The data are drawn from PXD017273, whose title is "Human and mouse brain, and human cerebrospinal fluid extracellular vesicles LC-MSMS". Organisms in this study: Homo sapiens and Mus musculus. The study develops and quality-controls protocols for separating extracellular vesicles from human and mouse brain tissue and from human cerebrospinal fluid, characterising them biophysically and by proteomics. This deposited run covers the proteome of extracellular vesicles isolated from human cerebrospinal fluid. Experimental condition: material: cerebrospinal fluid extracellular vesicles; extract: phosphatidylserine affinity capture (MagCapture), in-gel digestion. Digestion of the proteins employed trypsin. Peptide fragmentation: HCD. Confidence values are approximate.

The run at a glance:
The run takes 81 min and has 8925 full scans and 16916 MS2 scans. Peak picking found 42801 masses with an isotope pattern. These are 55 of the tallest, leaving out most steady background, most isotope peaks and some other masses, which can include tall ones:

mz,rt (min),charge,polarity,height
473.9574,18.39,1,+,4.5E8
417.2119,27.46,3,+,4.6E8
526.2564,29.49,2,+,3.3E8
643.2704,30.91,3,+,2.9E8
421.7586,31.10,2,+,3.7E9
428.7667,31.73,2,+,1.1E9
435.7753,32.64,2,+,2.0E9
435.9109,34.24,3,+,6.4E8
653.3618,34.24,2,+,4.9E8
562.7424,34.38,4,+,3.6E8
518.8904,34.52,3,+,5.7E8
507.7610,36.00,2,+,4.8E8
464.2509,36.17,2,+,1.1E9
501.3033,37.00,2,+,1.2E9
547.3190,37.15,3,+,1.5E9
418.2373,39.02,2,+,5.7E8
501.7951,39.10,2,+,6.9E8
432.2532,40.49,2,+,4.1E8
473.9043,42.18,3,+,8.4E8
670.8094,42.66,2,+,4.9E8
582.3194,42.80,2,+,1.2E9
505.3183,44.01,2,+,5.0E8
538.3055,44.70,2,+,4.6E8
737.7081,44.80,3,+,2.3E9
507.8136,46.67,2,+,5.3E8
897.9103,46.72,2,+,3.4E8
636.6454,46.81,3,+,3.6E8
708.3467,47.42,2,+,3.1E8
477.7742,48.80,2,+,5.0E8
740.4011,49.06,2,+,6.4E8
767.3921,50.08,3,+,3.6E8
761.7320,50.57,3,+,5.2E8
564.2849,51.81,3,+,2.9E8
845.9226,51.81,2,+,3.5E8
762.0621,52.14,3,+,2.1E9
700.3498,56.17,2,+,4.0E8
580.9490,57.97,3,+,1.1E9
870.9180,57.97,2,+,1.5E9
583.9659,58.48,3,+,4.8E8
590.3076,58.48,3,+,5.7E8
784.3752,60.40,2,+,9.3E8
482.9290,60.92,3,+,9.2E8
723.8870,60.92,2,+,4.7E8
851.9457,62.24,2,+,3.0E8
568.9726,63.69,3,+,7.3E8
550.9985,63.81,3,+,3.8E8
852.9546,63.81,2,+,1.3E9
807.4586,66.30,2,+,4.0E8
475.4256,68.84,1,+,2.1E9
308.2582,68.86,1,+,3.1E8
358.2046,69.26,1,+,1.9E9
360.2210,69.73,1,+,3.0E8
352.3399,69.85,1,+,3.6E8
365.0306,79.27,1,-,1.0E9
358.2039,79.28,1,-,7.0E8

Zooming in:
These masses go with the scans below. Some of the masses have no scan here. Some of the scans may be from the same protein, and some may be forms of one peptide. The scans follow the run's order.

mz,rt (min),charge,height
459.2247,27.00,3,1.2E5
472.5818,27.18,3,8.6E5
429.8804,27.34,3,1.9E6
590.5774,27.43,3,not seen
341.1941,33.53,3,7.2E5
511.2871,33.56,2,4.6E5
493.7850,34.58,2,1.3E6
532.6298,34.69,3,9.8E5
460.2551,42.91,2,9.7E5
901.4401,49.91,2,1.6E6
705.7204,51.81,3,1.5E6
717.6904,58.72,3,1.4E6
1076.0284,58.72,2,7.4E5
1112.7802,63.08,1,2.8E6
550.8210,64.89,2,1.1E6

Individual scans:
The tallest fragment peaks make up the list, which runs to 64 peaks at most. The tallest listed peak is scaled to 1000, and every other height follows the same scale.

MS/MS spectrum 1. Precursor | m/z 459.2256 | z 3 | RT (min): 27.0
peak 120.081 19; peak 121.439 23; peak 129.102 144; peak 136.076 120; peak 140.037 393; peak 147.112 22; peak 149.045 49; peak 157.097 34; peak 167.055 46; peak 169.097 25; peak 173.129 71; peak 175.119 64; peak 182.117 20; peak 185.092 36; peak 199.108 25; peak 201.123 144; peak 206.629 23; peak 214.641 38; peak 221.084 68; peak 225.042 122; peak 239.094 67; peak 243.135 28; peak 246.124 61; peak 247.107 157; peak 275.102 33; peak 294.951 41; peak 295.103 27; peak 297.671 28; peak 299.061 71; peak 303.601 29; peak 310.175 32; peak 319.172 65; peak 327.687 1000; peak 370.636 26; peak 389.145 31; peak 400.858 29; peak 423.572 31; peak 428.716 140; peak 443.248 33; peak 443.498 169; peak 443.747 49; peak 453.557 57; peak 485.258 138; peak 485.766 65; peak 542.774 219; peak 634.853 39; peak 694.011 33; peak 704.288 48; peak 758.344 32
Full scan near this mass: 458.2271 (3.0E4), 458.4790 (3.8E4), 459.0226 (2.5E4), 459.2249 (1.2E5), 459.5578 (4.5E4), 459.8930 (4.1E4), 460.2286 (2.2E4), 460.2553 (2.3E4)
Identified fragments: {"327.687": "y5^2", "542.774": "y9^2", "201.123": "internal IS", "428.716": "y7^2", "485.258": "y8^2", "136.076": "immonium Y", "173.129": "internal IS-CO", "319.172": "y5-NH3^2", "175.119": "y1", "704.288": "b6-H2O", "214.641": "y3^2", "275.102": "b2-NH3", "389.145": "b3-H2O"}
Candidate peptides:
- QYDISDPQ[Deamidated]RPR, probability 95%
Source protein: Methanethiol oxidase (SELENBP1, Q13228)

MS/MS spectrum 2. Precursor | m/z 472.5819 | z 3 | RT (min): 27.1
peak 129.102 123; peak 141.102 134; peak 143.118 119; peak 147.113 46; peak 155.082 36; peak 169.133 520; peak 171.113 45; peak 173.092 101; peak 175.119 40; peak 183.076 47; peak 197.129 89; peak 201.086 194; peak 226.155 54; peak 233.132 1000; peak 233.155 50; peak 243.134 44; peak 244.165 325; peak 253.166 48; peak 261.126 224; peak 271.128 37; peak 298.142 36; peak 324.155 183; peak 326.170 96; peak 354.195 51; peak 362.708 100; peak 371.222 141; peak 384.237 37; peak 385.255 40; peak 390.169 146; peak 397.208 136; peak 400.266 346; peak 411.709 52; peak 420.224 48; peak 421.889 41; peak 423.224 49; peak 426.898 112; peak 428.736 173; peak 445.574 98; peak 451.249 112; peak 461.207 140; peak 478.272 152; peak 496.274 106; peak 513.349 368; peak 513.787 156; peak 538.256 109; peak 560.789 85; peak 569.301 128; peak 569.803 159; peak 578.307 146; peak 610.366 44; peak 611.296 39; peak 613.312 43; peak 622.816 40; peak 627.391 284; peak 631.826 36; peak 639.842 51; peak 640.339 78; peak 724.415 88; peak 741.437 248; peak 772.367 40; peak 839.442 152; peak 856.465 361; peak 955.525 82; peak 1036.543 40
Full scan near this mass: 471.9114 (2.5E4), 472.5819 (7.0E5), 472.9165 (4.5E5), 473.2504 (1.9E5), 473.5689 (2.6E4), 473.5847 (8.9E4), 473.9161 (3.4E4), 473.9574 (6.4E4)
Identified fragments: {"233.132": "a2", "513.349": "y4", "856.465": "y7", "400.266": "y3", "244.165": "y2", "627.391": "y5", "741.437": "y6", "261.126": "b2", "201.086": "internal EA", "428.736": "y7^2", "569.803": "y10-H2O^2 M+1", "513.787": "y9^2", "478.272": "y8^2", "839.442": "y7-NH3", "578.307": "y10^2", "390.169": "b3", "371.222": "y6^2", "461.207": "b4", "397.208": "b4-CH4SO", "569.301": "y10-H2O^2", "129.102": "y1-H2O", "143.118": "internal AV-CO", "451.249": "parent-CH4SO^3", "496.274": "b5-CH4SO", "173.092": "internal EA-CO", "362.708": "y6-NH3^2", "326.170": "b3-CH4SO", "197.129": "b2-CH4SO", "724.415": "y6-NH3", "955.525": "y8", "226.155": "y2-H2O", "420.224": "y7-NH3^2", "183.076": "internal EA-H2O", "147.113": "y1", "171.113": "internal AV", "243.134": "internal IE", "610.366": "y5-NH3", "384.237": "internal NLR"}
Candidate peptides:
- M[Oxidation]IEAVDNNLRPK, probability 99%
Source protein: Anoctamin-6 (ANO6, Q4KMQ2)

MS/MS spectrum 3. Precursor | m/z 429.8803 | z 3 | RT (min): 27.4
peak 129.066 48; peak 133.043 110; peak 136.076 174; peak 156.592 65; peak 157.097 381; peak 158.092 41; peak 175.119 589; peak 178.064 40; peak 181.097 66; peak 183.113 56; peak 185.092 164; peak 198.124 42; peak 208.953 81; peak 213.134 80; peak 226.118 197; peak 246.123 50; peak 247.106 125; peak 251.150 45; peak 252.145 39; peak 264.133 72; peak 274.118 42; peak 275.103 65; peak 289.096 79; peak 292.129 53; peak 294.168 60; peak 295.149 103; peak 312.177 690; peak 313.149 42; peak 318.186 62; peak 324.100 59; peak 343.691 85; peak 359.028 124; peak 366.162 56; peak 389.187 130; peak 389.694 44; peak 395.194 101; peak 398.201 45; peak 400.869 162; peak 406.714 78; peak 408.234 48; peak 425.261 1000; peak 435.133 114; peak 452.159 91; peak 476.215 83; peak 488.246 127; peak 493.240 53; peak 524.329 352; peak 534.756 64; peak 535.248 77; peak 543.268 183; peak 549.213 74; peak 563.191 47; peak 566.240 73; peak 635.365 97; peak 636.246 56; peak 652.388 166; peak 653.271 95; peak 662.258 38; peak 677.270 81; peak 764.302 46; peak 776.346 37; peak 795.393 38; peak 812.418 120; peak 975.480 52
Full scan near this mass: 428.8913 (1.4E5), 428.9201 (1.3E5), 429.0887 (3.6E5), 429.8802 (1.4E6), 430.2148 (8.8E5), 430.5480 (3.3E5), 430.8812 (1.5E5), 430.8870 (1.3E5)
Identified fragments: {"425.261": "y3", "312.177": "y2", "175.119": "y1", "157.097": "a2", "524.329": "y4", "226.118": "internal PQ", "136.076": "immonium Y", "652.388": "y5", "185.092": "b2", "400.869": "y9^3", "488.246": "y7^2", "812.418": "y6", "133.043": "immonium C(cam)", "295.149": "y2-NH3", "635.365": "y5-NH3", "452.159": "internal QYC[Carbamidomethyl]", "476.215": "b4", "677.270": "internal PQYC[Carbamidomethyl]Q", "213.134": "y3^2", "289.096": "internal C[Carbamidomethyl]Q", "406.714": "y6^2", "549.213": "internal PQYC[Carbamidomethyl]", "264.133": "internal QY-CO", "156.592": "y2^2", "318.186": "y5-NH3^2", "294.168": "y2-H2O", "324.100": "internal YC[Carbamidomethyl]", "636.246": "b5", "292.129": "internal QY", "975.480": "y7", "408.234": "y3-NH3", "764.302": "b6", "251.150": "internal IH", "398.201": "y6-NH3^2", "313.149": "b3", "198.124": "internal PQ-CO", "158.092": "y1-NH3", "795.393": "y6-NH3"}
Candidate peptides:
- SPQYC[Carbamidomethyl]QVIHR, probability 99%
Source protein: Methanethiol oxidase (SELENBP1, Q13228)

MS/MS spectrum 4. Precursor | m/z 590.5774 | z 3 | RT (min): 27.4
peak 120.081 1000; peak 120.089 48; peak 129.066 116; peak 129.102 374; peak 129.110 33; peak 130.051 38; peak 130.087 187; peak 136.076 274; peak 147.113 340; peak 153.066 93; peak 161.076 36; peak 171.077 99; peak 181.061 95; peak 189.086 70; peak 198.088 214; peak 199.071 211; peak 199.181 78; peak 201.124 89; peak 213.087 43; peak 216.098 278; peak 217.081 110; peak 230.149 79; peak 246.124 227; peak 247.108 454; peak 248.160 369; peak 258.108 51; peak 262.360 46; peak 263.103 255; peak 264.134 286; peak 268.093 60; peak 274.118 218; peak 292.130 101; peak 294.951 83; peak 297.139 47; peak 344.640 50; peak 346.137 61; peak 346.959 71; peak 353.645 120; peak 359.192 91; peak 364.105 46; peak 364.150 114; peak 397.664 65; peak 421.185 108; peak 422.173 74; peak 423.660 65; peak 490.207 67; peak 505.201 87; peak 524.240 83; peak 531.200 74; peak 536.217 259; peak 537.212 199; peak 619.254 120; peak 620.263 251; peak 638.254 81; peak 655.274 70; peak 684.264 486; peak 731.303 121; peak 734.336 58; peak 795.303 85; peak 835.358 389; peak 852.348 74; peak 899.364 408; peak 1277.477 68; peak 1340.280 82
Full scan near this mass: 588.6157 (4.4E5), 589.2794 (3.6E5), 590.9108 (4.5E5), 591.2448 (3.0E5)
Identified fragments: {"120.081": "immonium F", "684.264": "y5", "899.364": "y7", "835.358": "y7-CH4SO", "129.102": "y1-H2O", "248.160": "y2", "147.113": "y1", "264.134": "a2", "216.098": "internal SQ", "136.076": "immonium Y", "536.217": "b4-H2O", "263.103": "internal FD", "274.118": "b2-H2O", "198.088": "internal SQ-H2O", "199.071": "internal DT-H2O", "130.087": "y1-NH3", "364.150": "internal FDT", "217.081": "internal DT", "421.185": "b3-H2O", "292.130": "b2", "171.077": "internal TS-H2O", "359.192": "y3-H2O", "795.303": "y6-NH3", "524.240": "y4", "230.149": "y2-H2O", "852.348": "b7-H2O", "422.173": "b3-NH3", "655.274": "b5", "189.086": "internal TS", "397.664": "y6-H2O^2"}
Candidate peptides:
- QYFDTSQSQC[Carbamidomethyl]M[Oxidation]ETK picked at isotope +1, probability 99%
Source protein: Zinc transporter ZIP12 (SLC39A12, Q504Y0)

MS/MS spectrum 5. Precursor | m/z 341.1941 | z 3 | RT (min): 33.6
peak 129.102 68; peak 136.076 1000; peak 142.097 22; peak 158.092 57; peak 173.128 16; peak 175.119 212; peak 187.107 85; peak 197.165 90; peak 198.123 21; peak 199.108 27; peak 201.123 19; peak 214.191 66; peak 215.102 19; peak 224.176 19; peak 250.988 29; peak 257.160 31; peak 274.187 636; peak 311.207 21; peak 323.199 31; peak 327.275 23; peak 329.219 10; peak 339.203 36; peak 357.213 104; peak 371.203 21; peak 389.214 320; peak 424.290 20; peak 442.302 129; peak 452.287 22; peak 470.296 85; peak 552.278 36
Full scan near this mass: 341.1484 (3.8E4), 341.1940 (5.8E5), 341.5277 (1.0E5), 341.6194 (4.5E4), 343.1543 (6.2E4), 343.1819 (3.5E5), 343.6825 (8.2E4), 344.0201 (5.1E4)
Identified fragments: {"136.076": "immonium Y", "274.187": "y2", "389.214": "y3", "175.119": "y1", "442.302": "a4", "357.213": "b3", "187.107": "internal DV-CO", "470.296": "b4", "214.191": "a2", "158.092": "y1-NH3", "552.278": "y4", "339.203": "b3-H2O", "257.160": "y2-NH3", "452.287": "b4-H2O", "371.203": "y3-H2O", "224.176": "b2-H2O", "215.102": "internal DV", "329.219": "a3"}
Candidate peptides:
- KIDLYDVR, probability 99%
Source protein: Voltage-dependent calcium channel subunit alpha-2/delta-1 (CACNA2D1, P54289) (or a close relative)

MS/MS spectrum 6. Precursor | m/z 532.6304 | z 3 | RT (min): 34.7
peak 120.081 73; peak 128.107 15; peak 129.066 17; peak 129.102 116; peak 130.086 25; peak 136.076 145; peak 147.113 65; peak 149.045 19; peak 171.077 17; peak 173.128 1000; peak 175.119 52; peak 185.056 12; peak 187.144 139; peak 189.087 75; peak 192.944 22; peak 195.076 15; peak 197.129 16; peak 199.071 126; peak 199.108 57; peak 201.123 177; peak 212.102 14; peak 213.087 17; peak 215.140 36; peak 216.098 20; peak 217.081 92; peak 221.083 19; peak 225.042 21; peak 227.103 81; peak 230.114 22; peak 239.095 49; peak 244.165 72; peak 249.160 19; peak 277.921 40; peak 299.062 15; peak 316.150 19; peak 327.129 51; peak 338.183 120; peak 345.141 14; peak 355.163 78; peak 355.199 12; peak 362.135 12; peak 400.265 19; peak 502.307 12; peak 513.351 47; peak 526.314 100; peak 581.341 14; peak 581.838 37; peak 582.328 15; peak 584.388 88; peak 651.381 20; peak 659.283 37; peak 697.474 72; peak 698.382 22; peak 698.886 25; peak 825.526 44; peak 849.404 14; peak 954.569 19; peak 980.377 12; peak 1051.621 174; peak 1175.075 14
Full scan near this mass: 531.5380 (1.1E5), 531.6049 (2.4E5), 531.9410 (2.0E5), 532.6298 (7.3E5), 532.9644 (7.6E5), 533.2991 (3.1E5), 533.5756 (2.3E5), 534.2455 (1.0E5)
Identified fragments: {"173.128": "a2", "201.123": "b2", "1051.621": "y9", "199.071": "internal DT-H2O", "129.102": "y1-H2O", "526.314": "y9^2", "217.081": "internal DT", "584.388": "y5", "227.103": "internal PE", "355.163": "internal QPE", "189.087": "internal DT-CO", "244.165": "y2", "697.474": "y6", "147.113": "y1", "199.108": "internal PE-CO", "327.129": "internal DTQ-H2O", "513.351": "y4", "825.526": "y7", "581.838": "y10-NH3^2", "698.886": "y12^2 M+1", "130.086": "y1-NH3", "230.114": "internal TQ", "698.382": "y12^2", "954.569": "y8", "400.265": "y3", "316.150": "b3", "581.341": "y10-H2O^2", "345.141": "internal DTQ", "212.102": "internal TQ-H2O"}
Candidate peptides:
- SLDTQPEQLALRPK, probability 99%
Source protein: Apoptosis-inducing factor 3 (AIFM3, Q96NN9)

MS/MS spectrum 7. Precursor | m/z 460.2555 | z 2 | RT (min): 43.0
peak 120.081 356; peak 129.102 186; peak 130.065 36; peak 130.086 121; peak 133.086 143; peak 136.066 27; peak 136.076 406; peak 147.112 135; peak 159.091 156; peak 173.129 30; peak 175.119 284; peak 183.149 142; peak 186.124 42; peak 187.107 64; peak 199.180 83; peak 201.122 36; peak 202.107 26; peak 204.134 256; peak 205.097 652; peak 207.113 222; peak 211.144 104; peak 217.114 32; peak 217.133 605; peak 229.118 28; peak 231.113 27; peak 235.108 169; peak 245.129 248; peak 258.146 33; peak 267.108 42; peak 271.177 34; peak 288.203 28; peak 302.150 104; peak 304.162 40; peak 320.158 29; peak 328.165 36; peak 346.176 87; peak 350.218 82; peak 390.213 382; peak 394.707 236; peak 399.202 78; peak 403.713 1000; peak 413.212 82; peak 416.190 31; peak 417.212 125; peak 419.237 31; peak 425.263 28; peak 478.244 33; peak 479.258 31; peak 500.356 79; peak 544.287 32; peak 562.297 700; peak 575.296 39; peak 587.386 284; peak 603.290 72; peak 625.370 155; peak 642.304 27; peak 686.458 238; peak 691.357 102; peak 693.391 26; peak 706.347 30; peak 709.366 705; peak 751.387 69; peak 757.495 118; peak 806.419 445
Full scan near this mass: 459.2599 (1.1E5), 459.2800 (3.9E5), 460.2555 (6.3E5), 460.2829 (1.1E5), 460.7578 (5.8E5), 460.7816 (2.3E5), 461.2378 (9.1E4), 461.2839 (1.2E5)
Identified fragments: {"403.713": "y7^2", "709.366": "y6", "562.297": "y5", "217.133": "internal PF-CO", "806.419": "y7", "390.213": "y3", "120.081": "immonium F", "204.134": "y2", "245.129": "internal PF", "394.707": "y7-H2O^2", "129.102": "y1-H2O", "159.091": "immonium W", "183.149": "a2", "147.112": "y1", "417.212": "internal PFTA", "130.086": "y1-NH3", "302.150": "internal FTA-H2O", "211.144": "b2", "691.357": "y6-H2O", "346.176": "internal PFT", "603.290": "internal PFTAW", "187.107": "y2-NH3", "186.124": "y2-H2O", "328.165": "internal PFT-H2O", "544.287": "y5-H2O", "416.190": "internal TAWG", "320.158": "internal FTA"}
Candidate peptides:
- IPFTAWGK, probability 99%
Source protein: Anoctamin-6 (ANO6, Q4KMQ2)

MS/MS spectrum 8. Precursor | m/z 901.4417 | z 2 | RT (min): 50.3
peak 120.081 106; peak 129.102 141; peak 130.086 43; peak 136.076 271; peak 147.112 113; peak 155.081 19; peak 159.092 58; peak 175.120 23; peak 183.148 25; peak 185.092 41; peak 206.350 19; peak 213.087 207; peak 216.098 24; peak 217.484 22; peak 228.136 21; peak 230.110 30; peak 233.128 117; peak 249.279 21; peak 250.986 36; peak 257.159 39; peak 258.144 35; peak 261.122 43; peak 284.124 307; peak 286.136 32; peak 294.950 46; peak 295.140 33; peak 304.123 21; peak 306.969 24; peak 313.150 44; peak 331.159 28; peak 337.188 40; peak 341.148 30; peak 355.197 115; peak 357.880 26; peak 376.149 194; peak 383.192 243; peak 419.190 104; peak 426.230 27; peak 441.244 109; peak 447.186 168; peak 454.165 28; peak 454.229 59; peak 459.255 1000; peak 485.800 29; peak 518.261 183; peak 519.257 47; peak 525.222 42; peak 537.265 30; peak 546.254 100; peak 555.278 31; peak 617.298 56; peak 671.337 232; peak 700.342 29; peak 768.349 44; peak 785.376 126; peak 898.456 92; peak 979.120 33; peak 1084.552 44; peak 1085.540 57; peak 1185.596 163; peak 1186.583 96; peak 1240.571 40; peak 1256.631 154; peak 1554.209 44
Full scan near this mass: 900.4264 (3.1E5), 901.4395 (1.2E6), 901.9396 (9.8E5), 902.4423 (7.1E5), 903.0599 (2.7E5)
Identified fragments: {"459.255": "y4", "284.124": "internal PDA", "136.076": "immonium Y", "383.192": "internal PDAV", "671.337": "y6", "213.087": "internal PD", "376.149": "b3", "518.261": "a5", "447.186": "b4", "1185.596": "y10", "1256.631": "y11", "129.102": "y1-H2O", "785.376": "y7", "233.128": "a2", "147.112": "y1", "441.244": "y4-H2O", "419.190": "a4", "546.254": "b5", "898.456": "y8", "454.229": "internal PDAVA", "159.092": "immonium W", "617.298": "b6", "313.150": "internal PSQ", "768.349": "y7-NH3", "1084.552": "y9", "261.122": "b2", "130.086": "y1-NH3", "185.092": "internal PS", "257.159": "y2-H2O", "258.144": "y2-NH3", "295.140": "internal PSQ-H2O", "555.278": "internal PDAVAT", "216.098": "internal SQ"}
Candidate peptides:
- YPDAVATWLNPDPSQK, probability 99%
Source protein: Osteopontin (SPP1, P10451)

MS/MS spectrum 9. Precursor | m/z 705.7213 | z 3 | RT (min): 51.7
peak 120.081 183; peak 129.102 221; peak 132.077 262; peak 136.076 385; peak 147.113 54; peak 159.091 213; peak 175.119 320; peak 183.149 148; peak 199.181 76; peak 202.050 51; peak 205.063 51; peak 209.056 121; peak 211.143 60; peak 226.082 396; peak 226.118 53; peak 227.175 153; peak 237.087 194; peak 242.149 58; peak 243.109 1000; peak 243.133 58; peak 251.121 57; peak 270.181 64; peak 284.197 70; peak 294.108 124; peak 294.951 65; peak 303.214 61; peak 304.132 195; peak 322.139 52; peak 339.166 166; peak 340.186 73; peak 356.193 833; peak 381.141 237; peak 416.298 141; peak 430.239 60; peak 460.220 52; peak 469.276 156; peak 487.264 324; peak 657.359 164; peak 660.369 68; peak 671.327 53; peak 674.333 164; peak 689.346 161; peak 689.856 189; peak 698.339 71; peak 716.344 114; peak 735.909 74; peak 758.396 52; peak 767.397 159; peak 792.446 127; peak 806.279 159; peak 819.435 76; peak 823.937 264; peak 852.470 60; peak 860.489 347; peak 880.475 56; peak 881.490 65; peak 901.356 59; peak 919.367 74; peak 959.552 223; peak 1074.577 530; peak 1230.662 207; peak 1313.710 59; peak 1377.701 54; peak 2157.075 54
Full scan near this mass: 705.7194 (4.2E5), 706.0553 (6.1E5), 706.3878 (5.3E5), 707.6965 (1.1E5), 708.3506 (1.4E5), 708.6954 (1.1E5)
Identified fragments: {"243.109": "b2", "356.193": "b3", "1074.577": "y9", "226.082": "b2-NH3", "860.489": "y7", "175.119": "y1", "823.937": "y15^2", "959.552": "y8", "1230.662": "y11", "304.132": "internal GVM[Oxidation]", "339.166": "b3-NH3", "657.359": "y12-CH4SO^2", "689.346": "y12^2", "767.397": "y14^2", "469.276": "b4", "227.175": "internal LI", "416.298": "y3", "199.181": "internal LI-CO", "284.197": "internal ILG", "660.369": "y5", "270.181": "internal LGV", "303.214": "y2", "1313.710": "y12-CH4SO", "243.133": "internal LE", "242.149": "internal QL", "880.475": "y16^2", "1377.701": "y12", "758.396": "y14-H2O^2", "205.063": "internal M[Oxidation]G"}
Candidate peptides:
- NQLILGVM[Oxidation]GVDVSLEDIKR, probability 99%
Source protein: Voltage-dependent calcium channel subunit alpha-2/delta-1 (CACNA2D1, P54289)

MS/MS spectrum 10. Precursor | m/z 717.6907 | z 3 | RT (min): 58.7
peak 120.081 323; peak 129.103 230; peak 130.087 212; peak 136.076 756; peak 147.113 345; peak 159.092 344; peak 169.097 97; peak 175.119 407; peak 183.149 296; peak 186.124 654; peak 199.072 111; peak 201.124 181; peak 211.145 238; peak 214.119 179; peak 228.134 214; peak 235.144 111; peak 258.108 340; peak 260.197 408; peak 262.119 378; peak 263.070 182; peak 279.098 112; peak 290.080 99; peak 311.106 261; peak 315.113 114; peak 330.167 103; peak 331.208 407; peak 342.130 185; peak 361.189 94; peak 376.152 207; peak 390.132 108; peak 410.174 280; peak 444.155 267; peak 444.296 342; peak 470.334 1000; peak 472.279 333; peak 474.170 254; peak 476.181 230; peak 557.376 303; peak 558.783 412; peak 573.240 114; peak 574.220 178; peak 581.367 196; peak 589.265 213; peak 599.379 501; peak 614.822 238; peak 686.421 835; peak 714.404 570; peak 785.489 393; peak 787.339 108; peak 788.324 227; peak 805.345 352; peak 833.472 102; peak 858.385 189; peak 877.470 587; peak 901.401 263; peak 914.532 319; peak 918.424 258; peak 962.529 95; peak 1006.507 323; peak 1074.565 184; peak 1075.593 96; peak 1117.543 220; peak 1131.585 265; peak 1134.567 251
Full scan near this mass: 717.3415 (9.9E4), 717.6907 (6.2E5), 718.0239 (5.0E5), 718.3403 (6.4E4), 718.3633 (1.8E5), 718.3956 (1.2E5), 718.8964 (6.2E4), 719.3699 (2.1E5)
Identified fragments: {"470.334": "y4", "136.076": "immonium Y", "186.124": "a2", "877.470": "y7", "714.404": "y6", "599.379": "y5", "558.783": "y9-H2O^2", "260.197": "y2", "805.345": "b7", "147.113": "y1", "258.108": "internal QE", "1006.507": "y8", "183.149": "internal PI-CO", "901.401": "b8-NH3", "918.424": "b8", "1134.567": "y9", "211.145": "internal PI", "476.181": "b4", "129.103": "y1-H2O", "1117.543": "y9-NH3", "228.134": "internal VQ", "589.265": "b5", "130.087": "y1-NH3", "376.152": "internal DM[Oxidation]L", "581.367": "y5-H2O", "342.130": "internal DEP", "263.070": "internal DM[Oxidation]", "201.124": "internal LS", "214.119": "b2", "279.098": "internal YD", "330.167": "internal LSE"}
Candidate peptides:
- NVDM[Oxidation]LSELVQEYDEPILK, probability 99%
Source protein: Nucleosome assembly protein 1-like 4 (NAP1L4, Q99733)

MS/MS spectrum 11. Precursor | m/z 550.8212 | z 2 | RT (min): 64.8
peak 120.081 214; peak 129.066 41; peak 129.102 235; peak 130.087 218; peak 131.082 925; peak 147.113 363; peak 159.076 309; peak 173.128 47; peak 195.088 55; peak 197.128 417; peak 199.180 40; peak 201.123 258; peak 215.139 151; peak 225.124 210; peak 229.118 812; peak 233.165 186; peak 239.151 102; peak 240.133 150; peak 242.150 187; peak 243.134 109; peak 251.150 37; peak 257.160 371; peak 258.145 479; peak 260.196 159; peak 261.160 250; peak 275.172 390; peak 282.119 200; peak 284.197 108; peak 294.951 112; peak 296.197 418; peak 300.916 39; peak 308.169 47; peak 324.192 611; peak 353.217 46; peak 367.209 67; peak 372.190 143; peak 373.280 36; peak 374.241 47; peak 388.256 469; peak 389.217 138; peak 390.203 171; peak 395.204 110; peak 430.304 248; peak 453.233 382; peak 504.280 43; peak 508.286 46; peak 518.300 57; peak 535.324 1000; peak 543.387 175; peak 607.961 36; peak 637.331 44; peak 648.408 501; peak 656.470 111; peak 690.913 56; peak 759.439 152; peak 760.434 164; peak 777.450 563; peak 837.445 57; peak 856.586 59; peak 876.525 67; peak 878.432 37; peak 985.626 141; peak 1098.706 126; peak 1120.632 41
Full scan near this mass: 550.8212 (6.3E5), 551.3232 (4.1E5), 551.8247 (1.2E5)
Identified fragments: {"535.324": "y4", "229.118": "internal VE", "324.192": "b3", "777.450": "y6", "648.408": "y5", "258.145": "y2-NH3", "388.256": "y3", "296.197": "a3", "197.128": "a2", "275.172": "y2", "453.233": "b4", "257.160": "y2-H2O", "147.113": "y1", "201.123": "internal VE-CO", "261.160": "internal IF", "129.102": "y1-H2O", "130.087": "y1-NH3", "120.081": "immonium F", "225.124": "b2", "242.150": "internal LQ", "233.165": "internal IF-CO", "390.203": "internal EIF", "759.439": "y6-H2O", "215.139": "internal EI-CO", "372.190": "internal EIF-H2O", "389.217": "internal FLQ", "243.134": "internal EI", "876.525": "y7", "518.300": "y4-NH3", "374.241": "internal IFL"}
Candidate peptides:
- [Gln->pyro-Glu]-QLVEIFLQK, probability 99%
Source protein: Zinc transporter ZIP12 (SLC39A12, Q504Y0)
Apparently also in the isolation window: SALSGHLETVILGLLK (3+, m/z 551.00): b2 159.076, y2 260.196, y3 373.280, y4 430.304, y5 543.387, y6 656.470, y8 856.586, y9 985.626

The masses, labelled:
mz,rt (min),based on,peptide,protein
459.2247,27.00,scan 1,QYDISDPQ[Deamidated]RPR,SELENBP1
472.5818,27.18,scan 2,M[Oxidation]IEAVDNNLRPK,ANO6
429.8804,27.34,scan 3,SPQYC[Carbamidomethyl]QVIHR,SELENBP1
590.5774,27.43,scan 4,QYFDTSQSQC[Carbamidomethyl]M[Oxidation]ETK picked at isotope +1,SLC39A12
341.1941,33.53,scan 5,KIDLYDVR,CACNA2D1 (or a close relative)
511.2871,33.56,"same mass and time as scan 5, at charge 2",KIDLYDVR,CACNA2D1 (or a close relative)
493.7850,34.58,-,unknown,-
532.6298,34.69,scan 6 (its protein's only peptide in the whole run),SLDTQPEQLALRPK,AIFM3 (rests on one peptide)
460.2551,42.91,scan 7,IPFTAWGK,ANO6
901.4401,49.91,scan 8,YPDAVATWLNPDPSQK,SPP1
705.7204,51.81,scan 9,NQLILGVM[Oxidation]GVDVSLEDIKR,CACNA2D1
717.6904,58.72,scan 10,NVDM[Oxidation]LSELVQEYDEPILK,NAP1L4
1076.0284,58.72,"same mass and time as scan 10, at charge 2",NVDM[Oxidation]LSELVQEYDEPILK,NAP1L4
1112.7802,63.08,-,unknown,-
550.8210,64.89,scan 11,[Gln->pyro-Glu]-QLVEIFLQK,SLC39A12

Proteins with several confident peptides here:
- Scans 1 and 3: 2 peptides of Methanethiol oxidase (SELENBP1, Q13228). These scans cover residues 53-62 and 334-344 of its 472 residues.
- Scans 2 and 7: 2 peptides of Anoctamin-6 (ANO6, Q4KMQ2). These scans cover residues 441-448 and 897-908 of its 910 residues.
- Scans 4 and 11: 2 peptides of Zinc transporter ZIP12 (SLC39A12, Q504Y0). These scans cover residues 173-186 and 315-323 of its 691 residues.
- Scans 5 and 9: 2 peptides of Voltage-dependent calcium channel subunit alpha-2/delta-1 (CACNA2D1, P54289). These scans cover residues 232-239 and 481-499 of its 1103 residues. 1 of the peptides could also come from a close relative.